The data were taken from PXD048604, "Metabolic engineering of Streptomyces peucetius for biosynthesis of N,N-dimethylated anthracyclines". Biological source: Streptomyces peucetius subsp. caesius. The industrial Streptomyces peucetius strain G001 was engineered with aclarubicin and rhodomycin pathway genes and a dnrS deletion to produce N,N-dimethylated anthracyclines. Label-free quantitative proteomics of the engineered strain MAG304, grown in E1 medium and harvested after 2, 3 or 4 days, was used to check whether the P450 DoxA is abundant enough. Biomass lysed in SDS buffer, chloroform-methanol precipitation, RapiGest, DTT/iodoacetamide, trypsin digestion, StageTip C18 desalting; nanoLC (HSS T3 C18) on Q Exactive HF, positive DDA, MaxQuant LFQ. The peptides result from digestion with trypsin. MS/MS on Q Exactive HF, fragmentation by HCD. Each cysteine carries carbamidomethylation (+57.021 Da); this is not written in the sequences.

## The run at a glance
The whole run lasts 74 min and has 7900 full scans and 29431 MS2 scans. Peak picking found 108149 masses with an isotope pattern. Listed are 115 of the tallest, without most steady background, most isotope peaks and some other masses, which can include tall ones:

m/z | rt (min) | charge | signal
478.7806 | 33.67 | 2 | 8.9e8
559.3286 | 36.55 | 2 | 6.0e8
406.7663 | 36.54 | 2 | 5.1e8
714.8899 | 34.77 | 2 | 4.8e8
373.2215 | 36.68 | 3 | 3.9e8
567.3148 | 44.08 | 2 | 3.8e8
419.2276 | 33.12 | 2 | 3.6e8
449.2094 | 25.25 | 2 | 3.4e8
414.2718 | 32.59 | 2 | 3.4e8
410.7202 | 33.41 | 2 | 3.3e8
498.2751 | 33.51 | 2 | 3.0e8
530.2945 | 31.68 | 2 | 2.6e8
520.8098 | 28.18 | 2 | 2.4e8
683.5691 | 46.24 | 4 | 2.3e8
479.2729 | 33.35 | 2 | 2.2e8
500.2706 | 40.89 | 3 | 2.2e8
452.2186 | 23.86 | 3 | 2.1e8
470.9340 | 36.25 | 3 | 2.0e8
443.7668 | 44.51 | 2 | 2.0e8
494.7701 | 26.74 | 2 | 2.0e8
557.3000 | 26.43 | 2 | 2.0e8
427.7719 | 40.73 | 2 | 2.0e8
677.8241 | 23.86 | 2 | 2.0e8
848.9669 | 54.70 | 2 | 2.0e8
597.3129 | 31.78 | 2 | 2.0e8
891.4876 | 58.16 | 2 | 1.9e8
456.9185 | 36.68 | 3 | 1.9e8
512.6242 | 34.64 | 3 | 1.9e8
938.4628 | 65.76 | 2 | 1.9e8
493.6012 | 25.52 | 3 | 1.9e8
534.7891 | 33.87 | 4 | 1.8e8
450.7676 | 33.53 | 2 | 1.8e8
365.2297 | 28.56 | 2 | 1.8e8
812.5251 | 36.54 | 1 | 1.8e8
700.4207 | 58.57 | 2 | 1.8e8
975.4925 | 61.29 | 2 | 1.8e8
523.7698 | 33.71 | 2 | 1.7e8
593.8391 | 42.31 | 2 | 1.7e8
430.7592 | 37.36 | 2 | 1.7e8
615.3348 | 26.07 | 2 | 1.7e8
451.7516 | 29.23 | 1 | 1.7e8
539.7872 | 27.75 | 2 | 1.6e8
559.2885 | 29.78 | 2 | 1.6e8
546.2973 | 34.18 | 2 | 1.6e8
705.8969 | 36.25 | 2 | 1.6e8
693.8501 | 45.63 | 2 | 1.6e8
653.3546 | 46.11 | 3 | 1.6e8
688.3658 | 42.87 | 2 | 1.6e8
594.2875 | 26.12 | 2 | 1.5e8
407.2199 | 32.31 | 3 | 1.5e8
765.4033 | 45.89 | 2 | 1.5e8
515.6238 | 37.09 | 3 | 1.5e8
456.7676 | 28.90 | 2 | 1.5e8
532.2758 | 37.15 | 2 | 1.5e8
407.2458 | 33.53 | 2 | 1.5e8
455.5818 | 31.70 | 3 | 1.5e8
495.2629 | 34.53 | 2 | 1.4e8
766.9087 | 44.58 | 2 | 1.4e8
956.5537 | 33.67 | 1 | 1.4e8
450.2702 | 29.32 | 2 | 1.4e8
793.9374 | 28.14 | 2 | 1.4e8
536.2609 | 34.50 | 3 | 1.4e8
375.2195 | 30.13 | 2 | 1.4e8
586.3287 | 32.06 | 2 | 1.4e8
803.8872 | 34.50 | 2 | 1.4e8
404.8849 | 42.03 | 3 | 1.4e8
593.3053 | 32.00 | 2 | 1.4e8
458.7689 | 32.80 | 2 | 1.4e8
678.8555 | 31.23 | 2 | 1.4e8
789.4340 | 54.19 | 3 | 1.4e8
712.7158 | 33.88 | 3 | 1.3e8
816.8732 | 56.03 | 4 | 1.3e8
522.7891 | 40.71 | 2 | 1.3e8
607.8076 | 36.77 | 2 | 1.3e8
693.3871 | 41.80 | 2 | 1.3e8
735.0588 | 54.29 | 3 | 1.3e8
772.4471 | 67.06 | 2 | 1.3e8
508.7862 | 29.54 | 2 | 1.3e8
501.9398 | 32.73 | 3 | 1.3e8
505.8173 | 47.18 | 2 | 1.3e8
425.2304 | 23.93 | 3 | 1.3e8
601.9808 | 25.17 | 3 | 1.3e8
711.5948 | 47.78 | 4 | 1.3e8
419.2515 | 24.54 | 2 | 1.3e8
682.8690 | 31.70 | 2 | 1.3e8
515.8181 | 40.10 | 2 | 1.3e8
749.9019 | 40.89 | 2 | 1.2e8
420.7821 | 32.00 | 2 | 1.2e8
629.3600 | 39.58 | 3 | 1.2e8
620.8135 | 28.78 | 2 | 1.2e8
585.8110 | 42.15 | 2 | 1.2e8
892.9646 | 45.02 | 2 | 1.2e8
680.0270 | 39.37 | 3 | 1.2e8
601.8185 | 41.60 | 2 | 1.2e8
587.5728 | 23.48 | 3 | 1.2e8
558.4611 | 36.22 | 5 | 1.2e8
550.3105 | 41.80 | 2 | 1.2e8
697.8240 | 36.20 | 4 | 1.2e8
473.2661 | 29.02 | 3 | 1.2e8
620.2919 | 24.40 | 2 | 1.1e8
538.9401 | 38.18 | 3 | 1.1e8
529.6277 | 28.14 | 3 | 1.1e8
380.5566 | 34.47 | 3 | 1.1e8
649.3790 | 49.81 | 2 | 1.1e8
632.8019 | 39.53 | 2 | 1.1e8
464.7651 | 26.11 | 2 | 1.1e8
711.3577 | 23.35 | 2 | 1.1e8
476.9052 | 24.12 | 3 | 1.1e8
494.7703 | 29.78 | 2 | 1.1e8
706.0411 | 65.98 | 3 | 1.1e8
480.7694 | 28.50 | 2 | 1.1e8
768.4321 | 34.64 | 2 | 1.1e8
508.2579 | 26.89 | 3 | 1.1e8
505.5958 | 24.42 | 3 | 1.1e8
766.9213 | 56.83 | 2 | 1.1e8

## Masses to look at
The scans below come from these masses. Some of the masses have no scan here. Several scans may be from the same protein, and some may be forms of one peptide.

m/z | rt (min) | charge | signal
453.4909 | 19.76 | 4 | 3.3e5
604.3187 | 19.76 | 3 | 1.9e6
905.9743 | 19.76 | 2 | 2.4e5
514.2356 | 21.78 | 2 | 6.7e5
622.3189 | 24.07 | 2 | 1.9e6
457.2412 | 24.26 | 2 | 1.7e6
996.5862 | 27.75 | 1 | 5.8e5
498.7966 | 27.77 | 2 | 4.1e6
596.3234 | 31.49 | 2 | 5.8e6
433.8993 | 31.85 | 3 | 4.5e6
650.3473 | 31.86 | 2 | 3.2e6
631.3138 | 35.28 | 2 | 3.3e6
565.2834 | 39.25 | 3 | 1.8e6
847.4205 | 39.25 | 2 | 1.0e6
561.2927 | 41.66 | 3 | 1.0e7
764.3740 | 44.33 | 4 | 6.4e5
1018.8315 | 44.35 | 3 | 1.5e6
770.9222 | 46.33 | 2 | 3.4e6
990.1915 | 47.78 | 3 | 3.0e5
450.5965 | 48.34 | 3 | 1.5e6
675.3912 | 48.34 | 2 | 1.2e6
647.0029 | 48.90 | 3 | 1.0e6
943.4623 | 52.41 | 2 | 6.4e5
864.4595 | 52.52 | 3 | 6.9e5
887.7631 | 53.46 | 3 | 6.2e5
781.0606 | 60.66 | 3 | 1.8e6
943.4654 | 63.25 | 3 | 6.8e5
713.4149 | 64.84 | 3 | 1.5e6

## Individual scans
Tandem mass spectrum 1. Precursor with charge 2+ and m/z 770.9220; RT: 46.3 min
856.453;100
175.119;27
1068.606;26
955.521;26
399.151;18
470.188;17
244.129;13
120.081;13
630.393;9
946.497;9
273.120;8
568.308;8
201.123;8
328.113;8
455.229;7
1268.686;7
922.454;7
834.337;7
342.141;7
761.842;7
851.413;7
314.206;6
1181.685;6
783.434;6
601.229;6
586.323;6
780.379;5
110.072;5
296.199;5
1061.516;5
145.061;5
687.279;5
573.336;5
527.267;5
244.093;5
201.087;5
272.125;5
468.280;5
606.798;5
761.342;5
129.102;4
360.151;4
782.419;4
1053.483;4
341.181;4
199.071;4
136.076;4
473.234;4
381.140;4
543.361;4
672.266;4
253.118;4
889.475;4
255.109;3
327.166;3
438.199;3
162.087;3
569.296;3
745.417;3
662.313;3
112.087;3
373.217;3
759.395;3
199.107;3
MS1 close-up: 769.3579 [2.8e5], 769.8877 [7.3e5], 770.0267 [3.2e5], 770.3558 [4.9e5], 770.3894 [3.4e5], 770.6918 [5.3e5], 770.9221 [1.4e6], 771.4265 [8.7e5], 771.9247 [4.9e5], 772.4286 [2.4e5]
Explained peaks: 175.119 y1+ +R, 373.217 y3+ +PT, 573.336 y5+ +LS, 759.395 y7+ +GE, 856.453 y8+ +P, 955.521 y9+ +V, 1068.606 y10+ +L, 1181.685 y11+ +L, 145.061 b2+ +SG, 273.120 b3+ +Q, 360.151 b4+ +S, 473.234 b5+ +L, 586.323 b6+ +L, 255.109 b3-H2O+, 342.141 b4-H2O+, 455.229 b5-H2O+, 568.308 b6-H2O+, 569.296 b6-NH3+, 199.107 internal PT, 201.123 internal SL, 296.199 internal SLL-H2O, 314.206 internal SLL, 112.087 immonium R-NH3
Match: SGQSLLVPGELSPTR (99%)
Source protein: Methionine aminopeptidase (map, A0ABY6I483)
Likely interfering peptide: GEHDTFFVQDADGGSDSGVVLR, 3+, precursor 770.02. Ions: 543.361 y5+, 630.393 y6+, 745.417 y7+, 834.337 b7+, 889.475 y9+, 946.497 y10+, 1061.516 y11+

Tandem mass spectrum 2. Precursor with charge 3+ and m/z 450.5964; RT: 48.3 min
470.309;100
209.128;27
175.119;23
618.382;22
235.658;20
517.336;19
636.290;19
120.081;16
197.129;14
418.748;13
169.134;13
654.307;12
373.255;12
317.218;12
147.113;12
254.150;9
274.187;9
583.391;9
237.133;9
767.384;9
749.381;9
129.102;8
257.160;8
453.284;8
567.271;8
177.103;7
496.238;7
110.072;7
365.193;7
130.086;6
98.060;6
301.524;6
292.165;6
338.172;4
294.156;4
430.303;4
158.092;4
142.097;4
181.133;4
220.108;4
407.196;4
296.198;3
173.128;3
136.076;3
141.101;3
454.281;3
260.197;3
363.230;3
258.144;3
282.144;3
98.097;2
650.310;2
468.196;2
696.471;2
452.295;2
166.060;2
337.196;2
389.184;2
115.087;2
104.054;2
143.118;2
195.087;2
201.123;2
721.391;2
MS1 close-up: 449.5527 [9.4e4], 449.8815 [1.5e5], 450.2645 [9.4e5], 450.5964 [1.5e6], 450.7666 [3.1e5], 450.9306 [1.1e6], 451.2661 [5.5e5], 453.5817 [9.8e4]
Explained peaks: 175.119 y1+ +R, 274.187 y2+ +V, 373.255 y3+ +V, 470.309 y4+ +P, 235.658 y4++, 583.391 y5+ +L, 696.471 y6+ +L, 237.133 b2+ +VH, 294.156 b3+ +G, 365.193 b4+ +A, 496.238 b5+ +M, 567.271 b6+ +A, 654.307 b7+ +S, 767.384 b8+ +L, 158.092 y1-NH3+, 257.160 y2-NH3+, 452.295 y4-H2O+, 453.284 y4-NH3+, 636.290 b7-H2O+, 749.381 b8-H2O+, 337.196 a4+, 169.134 internal PV-CO, 173.128 internal SL-CO, 195.087 internal HG, 197.129 internal PV, 201.123 internal SL, 296.198 internal PVV, 104.054 immonium M, 110.072 immonium H
Match: VHGAMASLLPVVR (99%)
Source protein: Alpha/beta fold hydrolase (OGH68_09305, A0ABY6I3V8)

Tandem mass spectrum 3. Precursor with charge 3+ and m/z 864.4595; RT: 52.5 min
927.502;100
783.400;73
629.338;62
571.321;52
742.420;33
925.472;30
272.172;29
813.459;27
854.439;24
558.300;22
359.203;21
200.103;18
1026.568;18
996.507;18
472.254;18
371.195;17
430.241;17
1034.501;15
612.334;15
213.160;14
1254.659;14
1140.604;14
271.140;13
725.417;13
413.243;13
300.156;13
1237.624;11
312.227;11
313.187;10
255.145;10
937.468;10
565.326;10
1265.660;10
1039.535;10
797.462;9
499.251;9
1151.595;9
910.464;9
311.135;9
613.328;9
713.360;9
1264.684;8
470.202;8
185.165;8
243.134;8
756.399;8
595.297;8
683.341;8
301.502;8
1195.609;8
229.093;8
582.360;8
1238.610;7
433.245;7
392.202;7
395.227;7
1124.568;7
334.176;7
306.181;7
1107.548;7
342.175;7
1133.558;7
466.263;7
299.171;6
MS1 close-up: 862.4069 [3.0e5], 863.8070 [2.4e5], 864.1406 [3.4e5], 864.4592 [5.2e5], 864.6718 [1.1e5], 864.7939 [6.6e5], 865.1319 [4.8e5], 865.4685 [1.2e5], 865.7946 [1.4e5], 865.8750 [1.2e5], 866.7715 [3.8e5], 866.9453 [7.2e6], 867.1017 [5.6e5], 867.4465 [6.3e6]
Explained peaks: 272.172 y2+ +PR, 359.203 y3+ +S, 430.241 y4+ +A, 558.300 y5+ +Q, 629.338 y6+ +A, 742.420 y7+ +I, 813.459 y8+ +A, 927.502 y9+ +N, 1026.568 y10+ +V, 1140.604 y11+ +N, 1254.659 y12+ +N, 413.243 b4+, 612.334 b6+ +AQ, 725.417 b7+ +I, 1039.535 b10+ +ENA, 255.145 y2-NH3+, 342.175 y3-NH3+, 271.140 y5-NH3++, 910.464 y9-NH3+, 1237.624 y12-NH3+, 925.472 y18-NH3++, 395.227 b4-H2O+, 466.263 b5-H2O+, 200.103 internal AQ, 229.093 internal NN, 243.134 internal IE, 299.171 internal QGL, 300.156 internal GIE, 313.187 internal AQI, 371.195 internal QIE
Match: IGIEAQIENAQGLNNVNAIAQASPR (98%)

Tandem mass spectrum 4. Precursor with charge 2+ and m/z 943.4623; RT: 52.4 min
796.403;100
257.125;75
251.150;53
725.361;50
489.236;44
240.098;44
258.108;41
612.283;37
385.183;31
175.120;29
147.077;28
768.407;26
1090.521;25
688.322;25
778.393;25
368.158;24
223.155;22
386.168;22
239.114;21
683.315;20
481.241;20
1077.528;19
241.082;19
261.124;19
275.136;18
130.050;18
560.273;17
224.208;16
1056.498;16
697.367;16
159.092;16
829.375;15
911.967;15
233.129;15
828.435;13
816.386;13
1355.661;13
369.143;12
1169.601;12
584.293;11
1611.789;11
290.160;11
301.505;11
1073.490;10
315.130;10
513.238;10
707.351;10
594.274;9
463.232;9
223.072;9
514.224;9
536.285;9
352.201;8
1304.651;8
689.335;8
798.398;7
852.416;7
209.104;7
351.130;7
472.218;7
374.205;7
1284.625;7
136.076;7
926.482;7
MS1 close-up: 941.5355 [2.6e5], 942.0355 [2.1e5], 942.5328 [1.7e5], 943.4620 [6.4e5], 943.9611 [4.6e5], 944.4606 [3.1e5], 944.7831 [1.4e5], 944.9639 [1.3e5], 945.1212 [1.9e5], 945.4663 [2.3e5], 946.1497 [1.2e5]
Explained peaks: 147.077 y1+ +Q, 275.136 y2+ +Q, 1090.521 y9+, 251.150 b2+ +HL, 352.201 b3+ +T, 481.241 b4+ +E, 612.283 b5+ +M, 725.361 b6+ +L, 796.403 b7+ +A, 1169.601 b10+ +PYL, 1284.625 b11+ +D, 1355.661 b12+ +A, 1611.789 b14+ +QQ, 130.050 y1-NH3+, 257.125 y2-H2O+, 258.108 y2-NH3+, 385.183 y3-H2O+, 386.168 y3-NH3+, 513.238 y4-H2O+, 514.224 y4-NH3+, 1073.490 y9-NH3+, 463.232 b4-H2O+, 594.274 b5-H2O+, 707.351 b6-H2O+, 778.393 b7-H2O+, 223.155 a2+, 697.367 a6+, 768.407 a7+, 233.129 internal PY-CO, 261.124 internal PY, 315.130 internal DAQ, 374.205 internal PYL, 489.236 internal PYLD, 560.273 internal PYLDA, 136.076 immonium Y
Match: HLTEMLAPYLDAQQQQ (99%)

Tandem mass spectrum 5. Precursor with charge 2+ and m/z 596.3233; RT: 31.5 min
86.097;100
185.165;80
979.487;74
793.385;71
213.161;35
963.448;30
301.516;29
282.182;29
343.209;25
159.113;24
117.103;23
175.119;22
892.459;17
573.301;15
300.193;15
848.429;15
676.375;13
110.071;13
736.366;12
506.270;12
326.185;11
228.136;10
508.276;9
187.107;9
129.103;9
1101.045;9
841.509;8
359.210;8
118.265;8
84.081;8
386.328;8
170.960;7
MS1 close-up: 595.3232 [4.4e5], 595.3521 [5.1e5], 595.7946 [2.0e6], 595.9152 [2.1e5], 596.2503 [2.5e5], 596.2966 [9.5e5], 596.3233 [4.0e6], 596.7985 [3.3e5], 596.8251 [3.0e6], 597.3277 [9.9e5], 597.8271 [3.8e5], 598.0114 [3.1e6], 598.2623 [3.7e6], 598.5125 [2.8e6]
Explained peaks: 175.119 y1+ +R, 343.209 y3+ +PA, 573.301 y5+ +TE, 736.366 y6+ +Y, 793.385 y7+ +G, 892.459 y8+ +V, 979.487 y9+ +S, 213.161 b2+ +IV, 300.193 b3+ +S, 326.185 y3-NH3+, 282.182 b3-H2O+, 185.165 a2+, 159.113 internal VS-CO, 187.107 internal VS, 86.097 immonium L/I
Match: IVSVGYTEPAR (99%)

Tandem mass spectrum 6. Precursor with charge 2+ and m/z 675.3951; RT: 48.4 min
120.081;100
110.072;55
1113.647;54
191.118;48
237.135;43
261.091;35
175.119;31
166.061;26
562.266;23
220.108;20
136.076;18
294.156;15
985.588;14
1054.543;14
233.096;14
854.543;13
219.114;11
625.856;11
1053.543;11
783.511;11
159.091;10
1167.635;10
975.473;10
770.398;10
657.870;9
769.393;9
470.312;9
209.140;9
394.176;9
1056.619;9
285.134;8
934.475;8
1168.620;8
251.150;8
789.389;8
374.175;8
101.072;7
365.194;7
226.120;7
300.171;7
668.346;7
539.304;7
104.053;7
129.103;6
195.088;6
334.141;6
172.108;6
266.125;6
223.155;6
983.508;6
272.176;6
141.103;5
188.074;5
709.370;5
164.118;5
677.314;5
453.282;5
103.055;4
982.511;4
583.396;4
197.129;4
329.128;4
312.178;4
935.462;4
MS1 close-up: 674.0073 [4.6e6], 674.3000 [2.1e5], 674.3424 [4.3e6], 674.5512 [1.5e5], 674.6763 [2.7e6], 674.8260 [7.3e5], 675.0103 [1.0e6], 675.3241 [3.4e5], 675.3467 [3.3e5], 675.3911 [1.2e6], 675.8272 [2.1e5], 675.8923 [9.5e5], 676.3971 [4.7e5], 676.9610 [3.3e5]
Same neutral mass as scan 2, in a different charge state and at about the same time. Recurring here: scan 2's b2+, b3+, b4+, y1+, y4+ and y5+.
Explained peaks: 175.119 y1+ +R, 470.312 y4+ +PVV, 583.396 y5+ +L, 783.511 y7+ +SL, 854.543 y8+ +A, 985.588 y9+ +M, 1056.619 y10+ +A, 1113.647 y11+ +G, 625.856 y12++ +H, 237.135 b2+ +VH, 294.156 b3+ +G, 365.194 b4+ +A, 453.282 y4-NH3+, 209.140 a2+, 266.125 internal HGA, 104.053 immonium M, 110.072 immonium H
Match: VHGAMASLLPVVR (90%)
Source protein: Alpha/beta fold hydrolase (OGH68_09305, A0ABY6I3V8)
Likely interfering peptide: AFSTYFHLANVTEQVHR, 3+, precursor 674.01. Ions: 219.114 b2+, 312.178 y2+, 539.304 y4+, 668.346 y5+, 769.393 y6+, 982.511 y8+, 1053.543 y9+

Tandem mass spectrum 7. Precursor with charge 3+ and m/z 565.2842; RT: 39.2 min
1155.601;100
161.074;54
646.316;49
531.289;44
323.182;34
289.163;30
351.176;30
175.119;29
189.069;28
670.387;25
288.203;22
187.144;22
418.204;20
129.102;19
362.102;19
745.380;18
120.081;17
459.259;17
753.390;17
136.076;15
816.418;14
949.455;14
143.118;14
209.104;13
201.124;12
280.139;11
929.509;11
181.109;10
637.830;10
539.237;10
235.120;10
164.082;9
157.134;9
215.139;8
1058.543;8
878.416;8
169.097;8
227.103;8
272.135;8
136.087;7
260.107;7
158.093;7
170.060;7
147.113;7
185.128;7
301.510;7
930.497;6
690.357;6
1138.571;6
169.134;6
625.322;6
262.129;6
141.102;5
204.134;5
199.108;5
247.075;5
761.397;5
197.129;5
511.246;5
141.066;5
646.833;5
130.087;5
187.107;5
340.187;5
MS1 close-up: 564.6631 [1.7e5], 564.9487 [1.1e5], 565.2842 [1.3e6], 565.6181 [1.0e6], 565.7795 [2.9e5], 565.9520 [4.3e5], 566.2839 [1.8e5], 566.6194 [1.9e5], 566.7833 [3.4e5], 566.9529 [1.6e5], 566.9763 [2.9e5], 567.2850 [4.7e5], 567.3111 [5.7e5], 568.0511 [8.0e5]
Explained peaks: 175.119 y1+ +R, 289.163 y2+ +N, 418.204 y3+ +E, 531.289 y4+ +I, 646.316 y5+ +D, 745.380 y6+ +V, 816.418 y7+ +A, 929.509 y8+ +L, 1058.543 y9+ +E, 1155.601 y10+ +P, 646.833 y11++ +H, 753.390 y14++ +AAA, 189.069 b2+ +GM, 260.107 b3+ +A, 539.237 b6+ +AAH, 878.416 b9+ +PEL, 949.455 b10+ +A, 158.093 y1-NH3+, 272.135 y2-NH3+, 1138.571 y10-NH3+, 637.830 y11-H2O++, 161.074 a2+, 511.246 a6+, 157.134 internal LA-CO, 181.109 internal AH-CO, 185.128 internal LA, 199.108 internal PE-CO, 209.104 internal AH, 227.103 internal PE, 235.120 internal HP, 280.139 internal AAH, 340.187 internal PEL, 351.176 internal AAAH, 625.322 internal PELAVD
Match: GMAAAHPELAVDIENR (99%)

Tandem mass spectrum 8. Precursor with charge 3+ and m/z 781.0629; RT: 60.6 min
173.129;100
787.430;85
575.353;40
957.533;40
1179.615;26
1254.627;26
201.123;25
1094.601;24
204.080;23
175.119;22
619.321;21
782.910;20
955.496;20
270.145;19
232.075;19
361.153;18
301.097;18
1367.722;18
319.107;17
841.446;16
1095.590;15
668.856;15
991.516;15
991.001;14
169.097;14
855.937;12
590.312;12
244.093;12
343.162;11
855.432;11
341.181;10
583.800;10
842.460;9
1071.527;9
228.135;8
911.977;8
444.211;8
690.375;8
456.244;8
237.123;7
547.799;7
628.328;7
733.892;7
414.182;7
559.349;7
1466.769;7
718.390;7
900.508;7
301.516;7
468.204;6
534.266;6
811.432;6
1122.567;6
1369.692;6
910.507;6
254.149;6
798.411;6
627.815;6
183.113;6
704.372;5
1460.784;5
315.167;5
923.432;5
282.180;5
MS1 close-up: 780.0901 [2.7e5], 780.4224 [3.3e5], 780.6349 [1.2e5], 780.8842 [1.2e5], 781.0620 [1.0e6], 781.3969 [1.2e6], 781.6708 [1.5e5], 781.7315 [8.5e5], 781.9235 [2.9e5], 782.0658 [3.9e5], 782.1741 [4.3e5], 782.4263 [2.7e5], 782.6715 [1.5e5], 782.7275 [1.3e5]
Explained peaks: 175.119 y1+ +R, 575.353 y5+, 690.375 y6+ +D, 787.430 y7+ +P, 900.508 y8+ +I, 957.533 y9+ +G, 1094.601 y10+ +H, 547.799 y10++, 1254.627 y11+ +C, 627.815 y11++, 1367.722 y12+ +I, 1466.769 y13+ +V, 733.892 y13++, 798.411 y14++ +E, 855.432 y15++ +N, 911.977 y16++ +I, 955.496 y17++ +S, 991.001 y18++ +A, 201.123 b2+ +SL, 361.153 b3+ +C, 183.113 b2-H2O+, 414.182 b4-H2O+, 173.129 a2+, 204.080 internal CA-CO, 228.135 internal IN, 232.075 internal CA, 244.093 internal NE, 301.097 internal CAS-H2O, 315.167 internal SIN, 319.107 internal CAS, 343.162 internal NEV, 444.211 internal SINE, 456.244 internal INEV, 468.204 internal ICHG, 855.937 y15++ iso1
Match: SLCASINEVICHGIPDSTVLR (99%)
Source protein: Methionine aminopeptidase (map, A0ABY6I483)

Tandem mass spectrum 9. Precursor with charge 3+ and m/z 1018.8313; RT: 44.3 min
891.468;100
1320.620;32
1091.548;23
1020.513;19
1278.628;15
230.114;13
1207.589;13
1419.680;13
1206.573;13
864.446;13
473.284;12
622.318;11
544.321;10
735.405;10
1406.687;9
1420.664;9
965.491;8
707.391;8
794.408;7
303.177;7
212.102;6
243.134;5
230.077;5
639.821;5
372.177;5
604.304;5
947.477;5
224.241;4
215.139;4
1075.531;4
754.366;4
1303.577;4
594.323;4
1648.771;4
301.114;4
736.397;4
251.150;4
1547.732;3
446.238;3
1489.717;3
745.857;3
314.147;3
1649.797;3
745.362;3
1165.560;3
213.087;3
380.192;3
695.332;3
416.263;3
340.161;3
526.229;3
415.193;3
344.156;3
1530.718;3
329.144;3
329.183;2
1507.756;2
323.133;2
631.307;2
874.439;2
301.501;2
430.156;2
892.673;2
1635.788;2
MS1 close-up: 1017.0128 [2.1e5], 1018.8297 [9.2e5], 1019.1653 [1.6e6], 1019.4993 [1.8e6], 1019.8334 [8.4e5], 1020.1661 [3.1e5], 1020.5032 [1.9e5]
Explained peaks: 303.177 y3+ +GAR, 416.263 y4+ +L, 473.284 y5+ +G, 544.321 y6+ +A, 707.391 y7+ +Y, 794.408 y8+ +S, 891.468 y9+ +P, 446.238 y9++, 1020.513 y10+ +E, 1091.548 y11+ +A, 1206.573 y12+ +D, 1320.620 y13+ +N, 1419.680 y14+ +V, 1547.732 y15+ +Q, 1648.771 y16+ +T, 243.134 b2+ +IE, 372.177 b3+ +E, 622.318 b5+ +LH, 735.405 b6+ +L, 864.446 b7+ +E, 965.491 b8+ +T, 1207.589 b10+ +QN, 604.304 b10++, 1278.628 b11+ +A, 639.821 b11++, 1406.687 b12+ +Q, 1507.756 b13+ +T, 754.366 b13++, 1635.788 b14+ +Q, 874.439 y9-NH3+, 1303.577 y13-NH3+, 1530.718 y15-NH3+, 947.477 b8-H2O+, 1075.531 b9-H2O+, 631.307 b11-NH3++, 695.332 b12-NH3++, 1489.717 b13-H2O+, 745.362 b13-H2O++, 745.857 b13-NH3++, 1165.560 b21-H2O++, 215.139 a2+, 594.323 a5+, 212.102 internal TQ-H2O, 230.077 internal ND, 230.114 internal TQ, 251.150 internal LH, 301.114 internal NDA, 314.147 internal QNA, 329.144 internal VND, 329.183 internal TQV, 344.156 internal TQN, 380.192 internal ELH, 415.193 internal TQNA, 430.156 internal NDAE
Match: IEELHLETQNAQTQVNDAEPSYAGLGAR (99%)

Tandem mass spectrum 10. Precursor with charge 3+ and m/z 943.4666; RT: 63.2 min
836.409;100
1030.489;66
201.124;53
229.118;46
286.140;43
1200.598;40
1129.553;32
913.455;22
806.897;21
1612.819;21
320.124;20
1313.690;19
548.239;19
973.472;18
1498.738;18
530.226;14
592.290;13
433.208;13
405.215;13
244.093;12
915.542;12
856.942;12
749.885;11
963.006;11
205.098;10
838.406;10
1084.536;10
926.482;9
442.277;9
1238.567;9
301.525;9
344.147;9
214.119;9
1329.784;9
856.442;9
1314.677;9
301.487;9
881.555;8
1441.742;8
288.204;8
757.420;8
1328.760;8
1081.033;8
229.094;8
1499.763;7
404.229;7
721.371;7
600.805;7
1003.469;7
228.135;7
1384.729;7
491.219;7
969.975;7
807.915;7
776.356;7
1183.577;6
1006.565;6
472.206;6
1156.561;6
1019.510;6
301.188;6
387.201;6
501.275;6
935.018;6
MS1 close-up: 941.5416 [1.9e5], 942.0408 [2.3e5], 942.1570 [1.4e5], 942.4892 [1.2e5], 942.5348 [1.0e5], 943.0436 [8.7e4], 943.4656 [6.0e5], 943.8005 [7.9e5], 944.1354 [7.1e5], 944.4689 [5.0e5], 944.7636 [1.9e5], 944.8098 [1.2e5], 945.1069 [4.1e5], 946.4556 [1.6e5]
Explained peaks: 404.229 y4+, 592.290 y6+ +GM, 836.409 y8+ +PF, 973.472 y9+ +H, 1030.489 y10+ +G, 1129.553 y11+ +V, 1200.598 y12+ +A, 600.805 y12++, 1313.690 y13+ +I, 1384.729 y14+ +A, 1441.742 y15+ +G, 721.371 y15++, 1498.738 y16+ +G, 749.885 y16++, 1612.819 y17+ +N, 806.897 y17++, 856.442 y18++ +V, 913.455 y19++ +N, 963.006 y20++ +V, 1084.536 y22++ +DQ, 229.118 b2+ +DL, 286.140 b3+ +G, 433.208 b4+ +F, 548.239 b5+ +D, 776.356 b7+ +LD, 1003.469 b9+ +QV, 387.201 y4-NH3+, 1183.577 y12-NH3+, 530.226 b5-H2O+, 201.124 a2+, 405.215 a4+, 205.098 internal GF, 214.119 internal VN, 228.135 internal QV, 229.094 internal NGG, 244.093 internal DQ, 320.124 internal GFD, 344.147 internal DLD, 472.206 internal DLDQ, 491.219 internal FDLD, 856.942 y18++ iso1
Match: DLGFDLDQVNVNGGAIAVGHPFGMTGAR (99%)

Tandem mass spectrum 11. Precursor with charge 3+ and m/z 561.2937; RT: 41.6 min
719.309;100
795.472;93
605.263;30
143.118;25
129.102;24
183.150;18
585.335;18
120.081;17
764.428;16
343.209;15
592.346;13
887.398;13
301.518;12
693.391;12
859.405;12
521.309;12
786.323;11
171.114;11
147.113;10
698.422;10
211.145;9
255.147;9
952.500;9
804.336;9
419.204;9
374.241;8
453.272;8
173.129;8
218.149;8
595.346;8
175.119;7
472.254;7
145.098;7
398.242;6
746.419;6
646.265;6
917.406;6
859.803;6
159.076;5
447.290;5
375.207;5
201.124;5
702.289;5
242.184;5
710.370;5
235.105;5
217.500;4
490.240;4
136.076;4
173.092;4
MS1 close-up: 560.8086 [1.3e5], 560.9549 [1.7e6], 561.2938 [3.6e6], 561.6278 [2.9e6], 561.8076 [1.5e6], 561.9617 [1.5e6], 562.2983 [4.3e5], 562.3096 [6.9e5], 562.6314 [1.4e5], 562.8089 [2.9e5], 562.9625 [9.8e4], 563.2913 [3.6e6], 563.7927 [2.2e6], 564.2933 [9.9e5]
Explained peaks: 175.119 y1+ +R, 343.209 y3+ +AP, 472.254 y4+ +E, 585.335 y5+ +I, 698.422 y6+ +L, 795.472 y7+ +P, 398.242 y7++, 419.204 b3+ +RFD, 490.240 b4+ +A, 605.263 b5+ +D, 719.309 b6+ +N, 887.398 b8+ +PA, 255.147 y2-NH3+, 702.289 b6-NH3+, 859.405 a8+, 183.150 internal PL-CO, 211.145 internal PL, 453.272 internal PLIE, 120.081 immonium F
Match: RFDADNPAPLIEAPR (99%)

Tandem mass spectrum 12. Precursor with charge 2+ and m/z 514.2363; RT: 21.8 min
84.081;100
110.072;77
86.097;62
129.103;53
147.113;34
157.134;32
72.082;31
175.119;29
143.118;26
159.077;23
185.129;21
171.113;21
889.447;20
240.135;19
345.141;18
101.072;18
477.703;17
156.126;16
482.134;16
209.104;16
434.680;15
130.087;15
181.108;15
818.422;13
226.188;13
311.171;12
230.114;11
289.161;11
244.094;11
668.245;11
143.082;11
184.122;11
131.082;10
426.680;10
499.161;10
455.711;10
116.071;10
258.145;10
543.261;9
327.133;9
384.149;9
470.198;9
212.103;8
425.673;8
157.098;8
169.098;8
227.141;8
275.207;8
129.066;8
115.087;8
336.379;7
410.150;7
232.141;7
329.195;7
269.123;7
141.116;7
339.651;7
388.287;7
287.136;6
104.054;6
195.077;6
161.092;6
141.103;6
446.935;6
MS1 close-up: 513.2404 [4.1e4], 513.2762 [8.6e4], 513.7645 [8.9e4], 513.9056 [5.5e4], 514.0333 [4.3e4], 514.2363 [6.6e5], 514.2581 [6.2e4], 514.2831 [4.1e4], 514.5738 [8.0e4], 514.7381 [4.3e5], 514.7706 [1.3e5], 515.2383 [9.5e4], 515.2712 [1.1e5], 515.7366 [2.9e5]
Explained peaks: -
Match: not identified

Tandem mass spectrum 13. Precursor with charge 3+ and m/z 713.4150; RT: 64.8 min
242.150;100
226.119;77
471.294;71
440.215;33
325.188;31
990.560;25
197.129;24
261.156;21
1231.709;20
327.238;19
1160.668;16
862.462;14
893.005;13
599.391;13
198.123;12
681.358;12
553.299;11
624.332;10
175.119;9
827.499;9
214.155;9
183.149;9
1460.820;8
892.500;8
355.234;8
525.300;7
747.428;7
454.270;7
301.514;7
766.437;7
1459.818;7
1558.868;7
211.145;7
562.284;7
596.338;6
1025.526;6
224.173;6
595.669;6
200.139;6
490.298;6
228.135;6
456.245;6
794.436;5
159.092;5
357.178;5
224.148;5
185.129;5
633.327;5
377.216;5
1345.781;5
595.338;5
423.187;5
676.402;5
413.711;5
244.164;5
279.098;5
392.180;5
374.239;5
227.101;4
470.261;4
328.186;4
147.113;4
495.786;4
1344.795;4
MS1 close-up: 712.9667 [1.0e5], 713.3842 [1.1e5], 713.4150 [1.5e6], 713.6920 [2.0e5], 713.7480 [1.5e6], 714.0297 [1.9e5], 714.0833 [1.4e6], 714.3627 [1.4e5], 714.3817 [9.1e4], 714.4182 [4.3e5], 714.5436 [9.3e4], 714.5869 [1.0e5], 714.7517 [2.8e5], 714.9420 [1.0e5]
Explained peaks: 147.113 y1+ +K, 261.156 y2+ +N, 374.239 y3+ +L, 471.294 y4+ +P, 599.391 y5+ +K, 827.499 y7+ +DL, 990.560 y8+ +Y, 495.786 y8++, 1160.668 y10+ +GI, 1231.709 y11+ +A, 1344.795 y12+ +L, 1459.818 y13+ +D, 1558.868 y14+ +V, 892.500 y16++ +PQ, 242.150 b3+ +AGL, 355.234 b4+ +L, 794.436 b8+, 454.270 y4-NH3+, 214.155 a3+, 327.238 a4+, 183.149 internal LP-CO, 185.129 internal LA, 198.123 internal PQ-CO, 211.145 internal LP, 226.119 internal PQ, 279.098 internal YD, 325.188 internal PQV, 328.186 internal VDL, 357.178 internal DLAG, 392.180 internal IYD, 440.215 internal PQVD, 456.245 internal QVDL, 553.299 internal PQVDL, 624.332 internal PQVDLA, 893.005 y16++ iso1, 1460.820 y13+ iso1
Match: AGLLPQVDLAGIYDLKPLNK (99%)
Likely interfering peptide: NLDEGFVPELYDASVLTTR, 3+, precursor 713.69. Ions: 175.119 y1+, 228.135 b2+, 377.216 y3+, 490.298 y4+, 676.402 y6+, 862.462 y8+, 1025.526 y9+

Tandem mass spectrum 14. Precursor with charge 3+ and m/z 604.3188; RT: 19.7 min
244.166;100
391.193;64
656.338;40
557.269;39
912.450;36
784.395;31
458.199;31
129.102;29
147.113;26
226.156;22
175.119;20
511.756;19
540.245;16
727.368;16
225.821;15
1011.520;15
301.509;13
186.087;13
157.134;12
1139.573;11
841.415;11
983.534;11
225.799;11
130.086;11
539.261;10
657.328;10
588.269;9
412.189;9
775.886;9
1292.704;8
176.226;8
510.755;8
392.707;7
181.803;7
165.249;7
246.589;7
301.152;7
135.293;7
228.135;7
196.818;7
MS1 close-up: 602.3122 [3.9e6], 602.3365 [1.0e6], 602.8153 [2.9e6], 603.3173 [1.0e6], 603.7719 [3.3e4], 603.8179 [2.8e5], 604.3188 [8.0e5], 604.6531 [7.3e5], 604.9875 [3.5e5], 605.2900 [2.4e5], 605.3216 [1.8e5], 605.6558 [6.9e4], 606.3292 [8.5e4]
Explained peaks: 147.113 y1+ +K, 244.166 y2+ +P, 458.199 b4+, 557.269 b5+ +V, 656.338 b6+ +V, 727.368 b7+ +A, 784.395 b8+ +G, 392.707 b8++, 912.450 b9+ +Q, 1011.520 b10+ +V, 1139.573 b11+ +Q, 129.102 y1-H2O+, 130.086 y1-NH3+, 226.156 y2-H2O+, 539.261 b5-H2O+, 540.245 b5-NH3+, 775.886 b15-NH3++, 983.534 a10+, 186.087 internal GQ, 228.135 internal QV, 301.152 internal GKD
Match: REGDVVAGQVQQGKDPK (99%)

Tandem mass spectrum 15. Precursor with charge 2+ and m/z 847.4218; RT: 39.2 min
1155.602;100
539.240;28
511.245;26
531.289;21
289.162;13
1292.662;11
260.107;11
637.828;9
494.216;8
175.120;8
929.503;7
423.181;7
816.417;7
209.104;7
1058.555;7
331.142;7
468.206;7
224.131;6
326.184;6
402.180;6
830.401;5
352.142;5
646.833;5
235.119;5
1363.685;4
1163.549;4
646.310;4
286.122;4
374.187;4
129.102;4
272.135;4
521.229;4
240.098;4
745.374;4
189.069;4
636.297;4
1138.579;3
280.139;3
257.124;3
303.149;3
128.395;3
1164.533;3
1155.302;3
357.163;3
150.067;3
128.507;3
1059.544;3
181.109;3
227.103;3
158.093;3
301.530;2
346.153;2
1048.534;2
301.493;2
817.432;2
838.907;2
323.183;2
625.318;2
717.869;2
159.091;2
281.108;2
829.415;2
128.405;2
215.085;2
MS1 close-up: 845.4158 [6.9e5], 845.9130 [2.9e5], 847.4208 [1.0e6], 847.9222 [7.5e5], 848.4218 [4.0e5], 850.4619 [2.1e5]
The same neutral mass as scan 7, at another charge and at about the same time. Shared peaks include that scan's y4+, y5+, y6+, y7+, y8+, y9+, y10+ and y11++.
Explained peaks: 175.120 y1+ +R, 289.162 y2+ +N, 531.289 y4+ +IE, 646.310 y5+ +D, 745.374 y6+ +V, 816.417 y7+ +A, 929.503 y8+ +L, 1058.555 y9+ +E, 1155.602 y10+ +P, 1292.662 y11+ +H, 646.833 y11++, 1363.685 y12+ +A, 717.869 y13++ +A, 189.069 b2+ +GM, 260.107 b3+ +A, 331.142 b4+ +A, 402.180 b5+ +A, 539.240 b6+ +H, 636.297 b7+ +P, 1048.534 b11+, 1163.549 b12+ +D, 158.093 y1-NH3+, 272.135 y2-NH3+, 1138.579 y10-NH3+, 637.828 y11-H2O++, 521.229 b6-H2O+, 303.149 a4+, 374.187 a5+, 511.245 a6+, 838.907 precursor-NH3++, 181.109 internal AH-CO, 209.104 internal AH, 227.103 internal PE, 235.119 internal HP, 280.139 internal AAH, 625.318 internal PELAVD
Match: GMAAAHPELAVDIENR (99%)

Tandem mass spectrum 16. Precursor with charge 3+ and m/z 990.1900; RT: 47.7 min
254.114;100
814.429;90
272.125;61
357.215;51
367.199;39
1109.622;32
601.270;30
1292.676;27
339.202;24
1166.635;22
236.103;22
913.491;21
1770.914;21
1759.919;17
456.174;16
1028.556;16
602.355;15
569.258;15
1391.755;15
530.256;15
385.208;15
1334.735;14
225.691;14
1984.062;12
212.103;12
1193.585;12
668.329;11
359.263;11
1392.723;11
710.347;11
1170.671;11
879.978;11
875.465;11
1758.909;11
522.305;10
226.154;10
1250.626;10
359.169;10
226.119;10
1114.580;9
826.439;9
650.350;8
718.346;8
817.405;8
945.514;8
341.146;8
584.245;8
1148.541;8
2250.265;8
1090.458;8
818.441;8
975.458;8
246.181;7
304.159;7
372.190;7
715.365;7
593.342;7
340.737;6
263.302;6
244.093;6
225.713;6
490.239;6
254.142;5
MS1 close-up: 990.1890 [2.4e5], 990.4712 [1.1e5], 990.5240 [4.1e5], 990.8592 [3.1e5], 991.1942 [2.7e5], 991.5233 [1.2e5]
Explained peaks: 246.181 y2+ +VK, 359.263 y3+ +L, 602.355 y5+ +QD, 814.429 y7+ +PD, 913.491 y8+ +V, 1109.622 y10+ +PV, 1166.635 y11+ +G, 1334.735 y13+ +PA, 1391.755 y14+ +G, 1758.909 y18+, 879.978 y18++, 1984.062 y20+ +PK, 1292.676 y26++, 1392.723 y28++ +SI, 272.125 b3+ +PSS, 385.208 b4+ +I, 254.114 b3-H2O+, 367.199 b4-H2O+, 1193.585 b12-NH3+, 357.215 a4+, 212.103 internal PN, 226.119 internal QP, 226.154 internal PK, 244.093 internal DQ, 341.146 internal PDQ, 359.169 internal PNF, 456.174 internal PDQD, 522.305 internal PKPQA, 569.258 internal PDQDL, 593.342 internal PKPQAA, 601.270 internal PNFGGQ, 668.329 internal PDQDLV, 1759.919 y18+ iso1
Match: PSSIPNFGGQPKPQAAGPAGPVVPDQDLVK (90%)

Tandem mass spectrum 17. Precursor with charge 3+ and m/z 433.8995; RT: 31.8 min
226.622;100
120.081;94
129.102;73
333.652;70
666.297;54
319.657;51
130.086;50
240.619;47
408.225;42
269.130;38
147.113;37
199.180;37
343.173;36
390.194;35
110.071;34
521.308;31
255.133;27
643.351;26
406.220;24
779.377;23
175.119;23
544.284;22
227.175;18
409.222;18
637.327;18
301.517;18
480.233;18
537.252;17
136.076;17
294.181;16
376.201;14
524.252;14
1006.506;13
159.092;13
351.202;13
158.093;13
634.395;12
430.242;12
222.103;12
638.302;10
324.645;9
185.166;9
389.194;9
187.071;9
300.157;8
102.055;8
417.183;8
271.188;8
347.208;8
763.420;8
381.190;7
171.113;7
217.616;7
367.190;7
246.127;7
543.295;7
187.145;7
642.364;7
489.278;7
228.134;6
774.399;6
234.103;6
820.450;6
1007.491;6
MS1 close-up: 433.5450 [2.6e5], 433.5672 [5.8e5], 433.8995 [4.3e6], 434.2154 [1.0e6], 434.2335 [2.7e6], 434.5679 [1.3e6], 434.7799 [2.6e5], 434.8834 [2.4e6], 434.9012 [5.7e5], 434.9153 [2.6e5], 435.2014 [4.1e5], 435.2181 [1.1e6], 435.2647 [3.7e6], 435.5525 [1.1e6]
Explained peaks: 147.113 y1+ +K, 294.181 y2+ +F, 351.202 y3+ +G, 408.225 y4+ +G, 521.308 y5+ +L, 634.395 y6+ +L, 820.450 y8+ +GE, 343.173 b3+ +ARD, 480.233 b4+ +H, 240.619 b4++, 537.252 b5+ +G, 269.130 b5++, 666.297 b6+ +E, 333.652 b6++, 779.377 b7+ +L, 390.194 b7++, 1006.506 b10+ +LGG, 129.102 y1-H2O+, 130.086 y1-NH3+, 324.645 b6-H2O++, 381.190 b7-H2O++, 638.302 a6+, 171.113 internal LG, 187.071 internal GE, 199.180 internal LL-CO, 227.175 internal LL, 228.134 internal LGG, 300.157 internal GEL, 102.055 immonium E, 110.071 immonium H, 120.081 immonium F
Match: ARDHGELLGGFK (99%)

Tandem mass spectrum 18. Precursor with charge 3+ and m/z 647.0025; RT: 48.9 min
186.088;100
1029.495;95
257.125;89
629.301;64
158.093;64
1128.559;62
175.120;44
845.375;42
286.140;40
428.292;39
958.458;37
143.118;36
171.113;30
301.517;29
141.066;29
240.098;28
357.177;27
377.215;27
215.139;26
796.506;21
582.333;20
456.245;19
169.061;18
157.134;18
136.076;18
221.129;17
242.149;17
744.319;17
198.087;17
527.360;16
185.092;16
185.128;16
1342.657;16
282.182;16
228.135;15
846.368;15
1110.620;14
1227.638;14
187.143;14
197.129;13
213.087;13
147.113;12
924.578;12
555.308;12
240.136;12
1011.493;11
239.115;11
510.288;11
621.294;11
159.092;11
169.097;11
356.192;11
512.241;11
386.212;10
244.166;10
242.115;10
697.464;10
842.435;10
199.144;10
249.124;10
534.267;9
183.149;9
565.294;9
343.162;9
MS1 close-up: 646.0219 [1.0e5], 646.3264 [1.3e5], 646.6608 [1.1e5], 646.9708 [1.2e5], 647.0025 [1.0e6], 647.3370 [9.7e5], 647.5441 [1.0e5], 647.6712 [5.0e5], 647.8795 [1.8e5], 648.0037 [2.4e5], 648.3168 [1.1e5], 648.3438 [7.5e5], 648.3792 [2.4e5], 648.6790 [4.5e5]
Explained peaks: 175.120 y1+ +R, 377.215 y3+ +TT, 629.301 y5+ +HD, 744.319 y6+ +D, 845.375 y7+ +T, 958.458 y8+ +L, 1029.495 y9+ +A, 1128.559 y10+ +V, 1227.638 y11+ +V, 1342.657 y12+ +D, 186.088 b2+ +NA, 257.125 b3+ +A, 356.192 b4+ +V, 1011.493 y9-H2O+, 169.061 b2-NH3+, 239.115 b3-H2O+, 240.098 b3-NH3+, 158.093 a2+, 143.118 internal AV-CO, 157.134 internal AL-CO, 171.113 internal AV, 185.128 internal AL, 187.143 internal LT-CO, 197.129 internal LT-H2O, 199.144 internal VV, 215.139 internal LT, 228.135 internal VAG, 242.149 internal AAV, 286.140 internal GLD, 357.177 internal AGLD
Match: NAAVAGLDVVALTDHDTTR (99%)

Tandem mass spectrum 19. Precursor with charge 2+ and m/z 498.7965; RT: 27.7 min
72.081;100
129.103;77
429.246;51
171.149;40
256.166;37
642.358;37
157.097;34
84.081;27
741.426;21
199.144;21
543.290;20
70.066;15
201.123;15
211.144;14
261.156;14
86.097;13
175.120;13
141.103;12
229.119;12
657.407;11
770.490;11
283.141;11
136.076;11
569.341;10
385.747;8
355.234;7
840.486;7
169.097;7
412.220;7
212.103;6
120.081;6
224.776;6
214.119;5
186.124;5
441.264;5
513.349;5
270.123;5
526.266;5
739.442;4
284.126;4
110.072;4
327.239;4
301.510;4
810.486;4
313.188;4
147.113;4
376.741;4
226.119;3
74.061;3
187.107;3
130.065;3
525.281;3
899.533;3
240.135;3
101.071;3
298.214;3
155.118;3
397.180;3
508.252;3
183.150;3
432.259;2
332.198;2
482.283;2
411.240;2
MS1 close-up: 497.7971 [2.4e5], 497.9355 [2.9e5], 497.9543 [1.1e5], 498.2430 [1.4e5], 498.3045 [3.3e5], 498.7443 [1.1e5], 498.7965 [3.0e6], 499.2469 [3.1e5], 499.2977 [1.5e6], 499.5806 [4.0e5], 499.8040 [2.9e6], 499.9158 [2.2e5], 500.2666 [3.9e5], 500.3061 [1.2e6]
Explained peaks: 147.113 y1+ +K, 261.156 y2+ +N, 429.246 y4+ +PA, 543.290 y5+ +N, 642.358 y6+ +V, 741.426 y7+ +V, 157.097 b2+ +GV, 256.166 b3+ +V, 355.234 b4+ +V, 412.220 y4-NH3+, 526.266 y5-NH3+, 129.103 a2+, 327.239 a4+, 141.103 internal PA-CO, 169.097 internal PA, 171.149 internal VV-CO, 186.124 internal VN-CO, 199.144 internal VV, 212.103 internal NP, 214.119 internal VN, 283.141 internal NPA, 298.214 internal VVV, 313.188 internal VVN, 397.180 internal NPAN, 70.066 immonium P, 72.081 immonium V, 84.081 immonium K-NH3
Match: GVVVVNPANK (99%)
Source protein: Alpha/beta fold hydrolase (OGH68_09305, A0ABY6I3V8)

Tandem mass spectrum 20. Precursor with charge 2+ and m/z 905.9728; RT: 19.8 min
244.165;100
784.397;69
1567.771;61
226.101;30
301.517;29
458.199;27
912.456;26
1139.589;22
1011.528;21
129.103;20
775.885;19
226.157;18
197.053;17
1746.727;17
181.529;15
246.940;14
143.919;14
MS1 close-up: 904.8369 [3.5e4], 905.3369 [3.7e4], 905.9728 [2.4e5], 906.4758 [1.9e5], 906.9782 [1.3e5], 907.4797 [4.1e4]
Same neutral mass as scan 14, in a different charge state and at about the same time. Shared peaks include scan 14's b4+, b8+, b9+, b10+, b11+ and y2+.
Explained peaks: 244.165 y2+ +PK, 458.199 b4+, 784.397 b8+, 912.456 b9+ +Q, 1011.528 b10+ +V, 1139.589 b11+ +Q, 1567.771 b15+, 129.103 y1-H2O+, 226.157 y2-H2O+, 775.885 b15-NH3++
Match: REGDVVAGQVQQGKDPK (90%)

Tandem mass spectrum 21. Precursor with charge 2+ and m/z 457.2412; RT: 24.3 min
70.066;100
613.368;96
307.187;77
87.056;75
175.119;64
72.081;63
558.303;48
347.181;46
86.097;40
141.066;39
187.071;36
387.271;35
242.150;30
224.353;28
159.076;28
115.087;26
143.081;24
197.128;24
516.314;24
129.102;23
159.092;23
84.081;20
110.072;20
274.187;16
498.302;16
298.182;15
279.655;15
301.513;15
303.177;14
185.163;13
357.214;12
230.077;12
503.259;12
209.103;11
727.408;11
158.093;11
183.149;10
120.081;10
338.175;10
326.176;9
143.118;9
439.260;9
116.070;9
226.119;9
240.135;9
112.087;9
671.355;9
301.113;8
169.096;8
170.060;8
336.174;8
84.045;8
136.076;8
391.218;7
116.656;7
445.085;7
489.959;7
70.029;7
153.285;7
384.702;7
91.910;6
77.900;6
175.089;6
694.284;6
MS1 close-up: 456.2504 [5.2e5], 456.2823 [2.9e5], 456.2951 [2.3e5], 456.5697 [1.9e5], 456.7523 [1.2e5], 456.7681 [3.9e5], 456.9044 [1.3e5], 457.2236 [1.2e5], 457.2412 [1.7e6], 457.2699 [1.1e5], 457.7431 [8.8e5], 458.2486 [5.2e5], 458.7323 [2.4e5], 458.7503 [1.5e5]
Explained peaks: 175.119 y1+ +R, 274.187 y2+ +V, 387.271 y3+ +L, 516.314 y4+ +E, 613.368 y5+ +P, 307.187 y5++, 727.408 y6+ +N, 187.071 b2+ +AD, 301.113 b3+ +N, 158.093 y1-NH3+, 498.302 y4-H2O+, 298.182 y5-H2O++, 159.076 a2+, 230.077 internal DN, 70.066 immonium P, 72.081 immonium V, 84.045 immonium E-H2O, 86.097 immonium L/I, 87.056 immonium N, 112.087 immonium R-NH3
Match: ADNPELVR (99%)
Source protein: UDP-N-acetylmuramate--L-alanine ligase (murC, A0ABY6IEM7)

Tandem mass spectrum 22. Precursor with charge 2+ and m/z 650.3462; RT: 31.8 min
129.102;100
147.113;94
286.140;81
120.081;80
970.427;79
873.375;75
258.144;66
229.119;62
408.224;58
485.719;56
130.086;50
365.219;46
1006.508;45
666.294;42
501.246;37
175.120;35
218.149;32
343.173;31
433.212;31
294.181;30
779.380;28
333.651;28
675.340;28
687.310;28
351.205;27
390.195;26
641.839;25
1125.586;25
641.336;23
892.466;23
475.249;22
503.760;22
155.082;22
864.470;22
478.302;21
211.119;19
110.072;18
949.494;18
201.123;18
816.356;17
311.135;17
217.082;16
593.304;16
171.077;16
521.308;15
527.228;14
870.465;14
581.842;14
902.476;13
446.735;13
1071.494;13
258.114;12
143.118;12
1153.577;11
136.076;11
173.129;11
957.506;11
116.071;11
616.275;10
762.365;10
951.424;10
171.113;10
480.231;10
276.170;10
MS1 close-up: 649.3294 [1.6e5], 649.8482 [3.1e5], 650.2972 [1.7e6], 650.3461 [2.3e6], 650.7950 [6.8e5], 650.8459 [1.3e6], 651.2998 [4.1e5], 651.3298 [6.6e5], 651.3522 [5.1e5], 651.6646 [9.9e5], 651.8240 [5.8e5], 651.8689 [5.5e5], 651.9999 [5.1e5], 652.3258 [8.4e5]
The same neutral mass as scan 17, at another charge and at about the same time. Recurring here: that scan's b7+, b7++, b10+, y1+, y2+, y3+, y4+ and y5+.
Explained peaks: 147.113 y1+ +K, 294.181 y2+ +F, 351.205 y3+ +G, 408.224 y4+ +G, 521.308 y5+ +L, 343.173 b3+ +ARD, 480.231 b4+ +H, 666.294 b6+ +GE, 333.651 b6++, 779.380 b7+ +L, 390.195 b7++, 892.466 b8+ +L, 446.735 b8++, 949.494 b9+ +G, 475.249 b9++, 1006.508 b10+ +G, 503.760 b10++, 1153.577 b11+ +F, 129.102 y1-H2O+, 130.086 y1-NH3+, 276.170 y2-H2O+, 211.119 b2-NH3+, 864.470 a8+, 1125.586 a11+, 641.336 precursor-H2O++, 143.118 internal LG-CO, 171.113 internal LG, 110.072 immonium H, 120.081 immonium F, 641.839 precursor-H2O++ iso1
Match: ARDHGELLGGFK (99%)
Likely interfering peptide: IDTPGEADYYR, 2+, precursor 650.30. Ions: 175.120 y1+, 229.119 b2+, 501.246 y3+, 616.275 y4+, 687.310 y5+, 816.356 y6+, 873.375 y7+, 970.427 y8+

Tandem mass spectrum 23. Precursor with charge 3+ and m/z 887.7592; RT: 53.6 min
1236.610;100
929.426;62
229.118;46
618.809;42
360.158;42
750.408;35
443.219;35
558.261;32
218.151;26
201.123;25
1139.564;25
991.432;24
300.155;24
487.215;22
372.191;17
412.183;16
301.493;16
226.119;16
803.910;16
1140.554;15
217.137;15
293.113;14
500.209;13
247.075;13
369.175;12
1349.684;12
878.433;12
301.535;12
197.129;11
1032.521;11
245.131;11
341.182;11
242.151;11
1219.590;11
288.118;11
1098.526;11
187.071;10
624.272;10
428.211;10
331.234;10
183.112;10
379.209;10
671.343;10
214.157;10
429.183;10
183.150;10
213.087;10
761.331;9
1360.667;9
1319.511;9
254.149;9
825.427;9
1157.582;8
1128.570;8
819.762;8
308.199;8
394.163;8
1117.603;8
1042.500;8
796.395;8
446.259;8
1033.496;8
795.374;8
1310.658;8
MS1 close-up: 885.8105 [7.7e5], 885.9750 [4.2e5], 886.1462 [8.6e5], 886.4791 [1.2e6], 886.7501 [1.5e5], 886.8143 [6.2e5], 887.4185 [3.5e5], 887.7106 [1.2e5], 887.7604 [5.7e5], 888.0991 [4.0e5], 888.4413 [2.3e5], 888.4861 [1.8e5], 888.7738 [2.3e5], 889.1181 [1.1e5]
Explained peaks: 487.215 y4+, 624.272 y5+ +H, 761.331 y6+ +H, 929.426 y8+ +PA, 1042.500 y9+ +I, 1139.564 y10+ +P, 1236.610 y11+ +P, 618.809 y11++, 1349.684 y12+ +L, 229.118 b2+ +ID, 360.158 b3+ +M, 1219.590 y11-NH3+, 201.123 a2+, 288.118 internal TGE, 300.155 internal GEL, 394.163 internal YET
Match: IDMLSAYETTGELPPIPAHHPQQD selected as M+1 (90%)

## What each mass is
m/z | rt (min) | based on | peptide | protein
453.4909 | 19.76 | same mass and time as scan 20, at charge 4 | REGDVVAGQVQQGKDPK | -
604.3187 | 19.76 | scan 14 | REGDVVAGQVQQGKDPK | -
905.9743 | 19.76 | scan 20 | REGDVVAGQVQQGKDPK | -
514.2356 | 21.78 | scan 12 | unassigned | -
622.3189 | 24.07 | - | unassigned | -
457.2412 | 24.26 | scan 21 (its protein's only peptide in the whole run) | ADNPELVR | murC (rests on one peptide)
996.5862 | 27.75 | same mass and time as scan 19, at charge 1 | GVVVVNPANK | Alpha/beta fold hydrolase (A0ABY6I3V8)
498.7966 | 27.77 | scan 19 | GVVVVNPANK | Alpha/beta fold hydrolase (A0ABY6I3V8)
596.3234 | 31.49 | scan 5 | IVSVGYTEPAR | -
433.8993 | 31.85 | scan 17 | ARDHGELLGGFK | -
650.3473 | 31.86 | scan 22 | ARDHGELLGGFK | -
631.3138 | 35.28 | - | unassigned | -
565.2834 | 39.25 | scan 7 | GMAAAHPELAVDIENR | -
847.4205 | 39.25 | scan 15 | GMAAAHPELAVDIENR | -
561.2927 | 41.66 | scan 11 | RFDADNPAPLIEAPR | -
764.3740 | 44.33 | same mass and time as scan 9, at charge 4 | IEELHLETQNAQTQVNDAEPSYAGLGAR | -
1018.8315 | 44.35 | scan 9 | IEELHLETQNAQTQVNDAEPSYAGLGAR | -
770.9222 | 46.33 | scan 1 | SGQSLLVPGELSPTR | map
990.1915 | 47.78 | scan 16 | PSSIPNFGGQPKPQAAGPAGPVVPDQDLVK | -
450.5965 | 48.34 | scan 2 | VHGAMASLLPVVR | Alpha/beta fold hydrolase (A0ABY6I3V8)
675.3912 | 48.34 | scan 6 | VHGAMASLLPVVR | Alpha/beta fold hydrolase (A0ABY6I3V8)
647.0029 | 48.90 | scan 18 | NAAVAGLDVVALTDHDTTR | -
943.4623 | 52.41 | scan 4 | HLTEMLAPYLDAQQQQ | -
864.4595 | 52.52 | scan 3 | IGIEAQIENAQGLNNVNAIAQASPR | -
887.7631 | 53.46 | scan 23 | IDMLSAYETTGELPPIPAHHPQQD selected as M+1 | -
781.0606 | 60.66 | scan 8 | SLCASINEVICHGIPDSTVLR | map
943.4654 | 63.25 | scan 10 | DLGFDLDQVNVNGGAIAVGHPFGMTGAR | -
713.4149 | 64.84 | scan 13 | AGLLPQVDLAGIYDLKPLNK | -

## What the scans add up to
- Scans 1 and 8: 2 peptides of Methionine aminopeptidase (map, A0ABY6I483). These scans cover residues 2-16 and 103-123 of its 285 residues.
- Scans 2, 6 and 19: 2 peptides of Alpha/beta fold hydrolase (OGH68_09305, A0ABY6I3V8). These scans cover residues 112-134 of its 268 residues.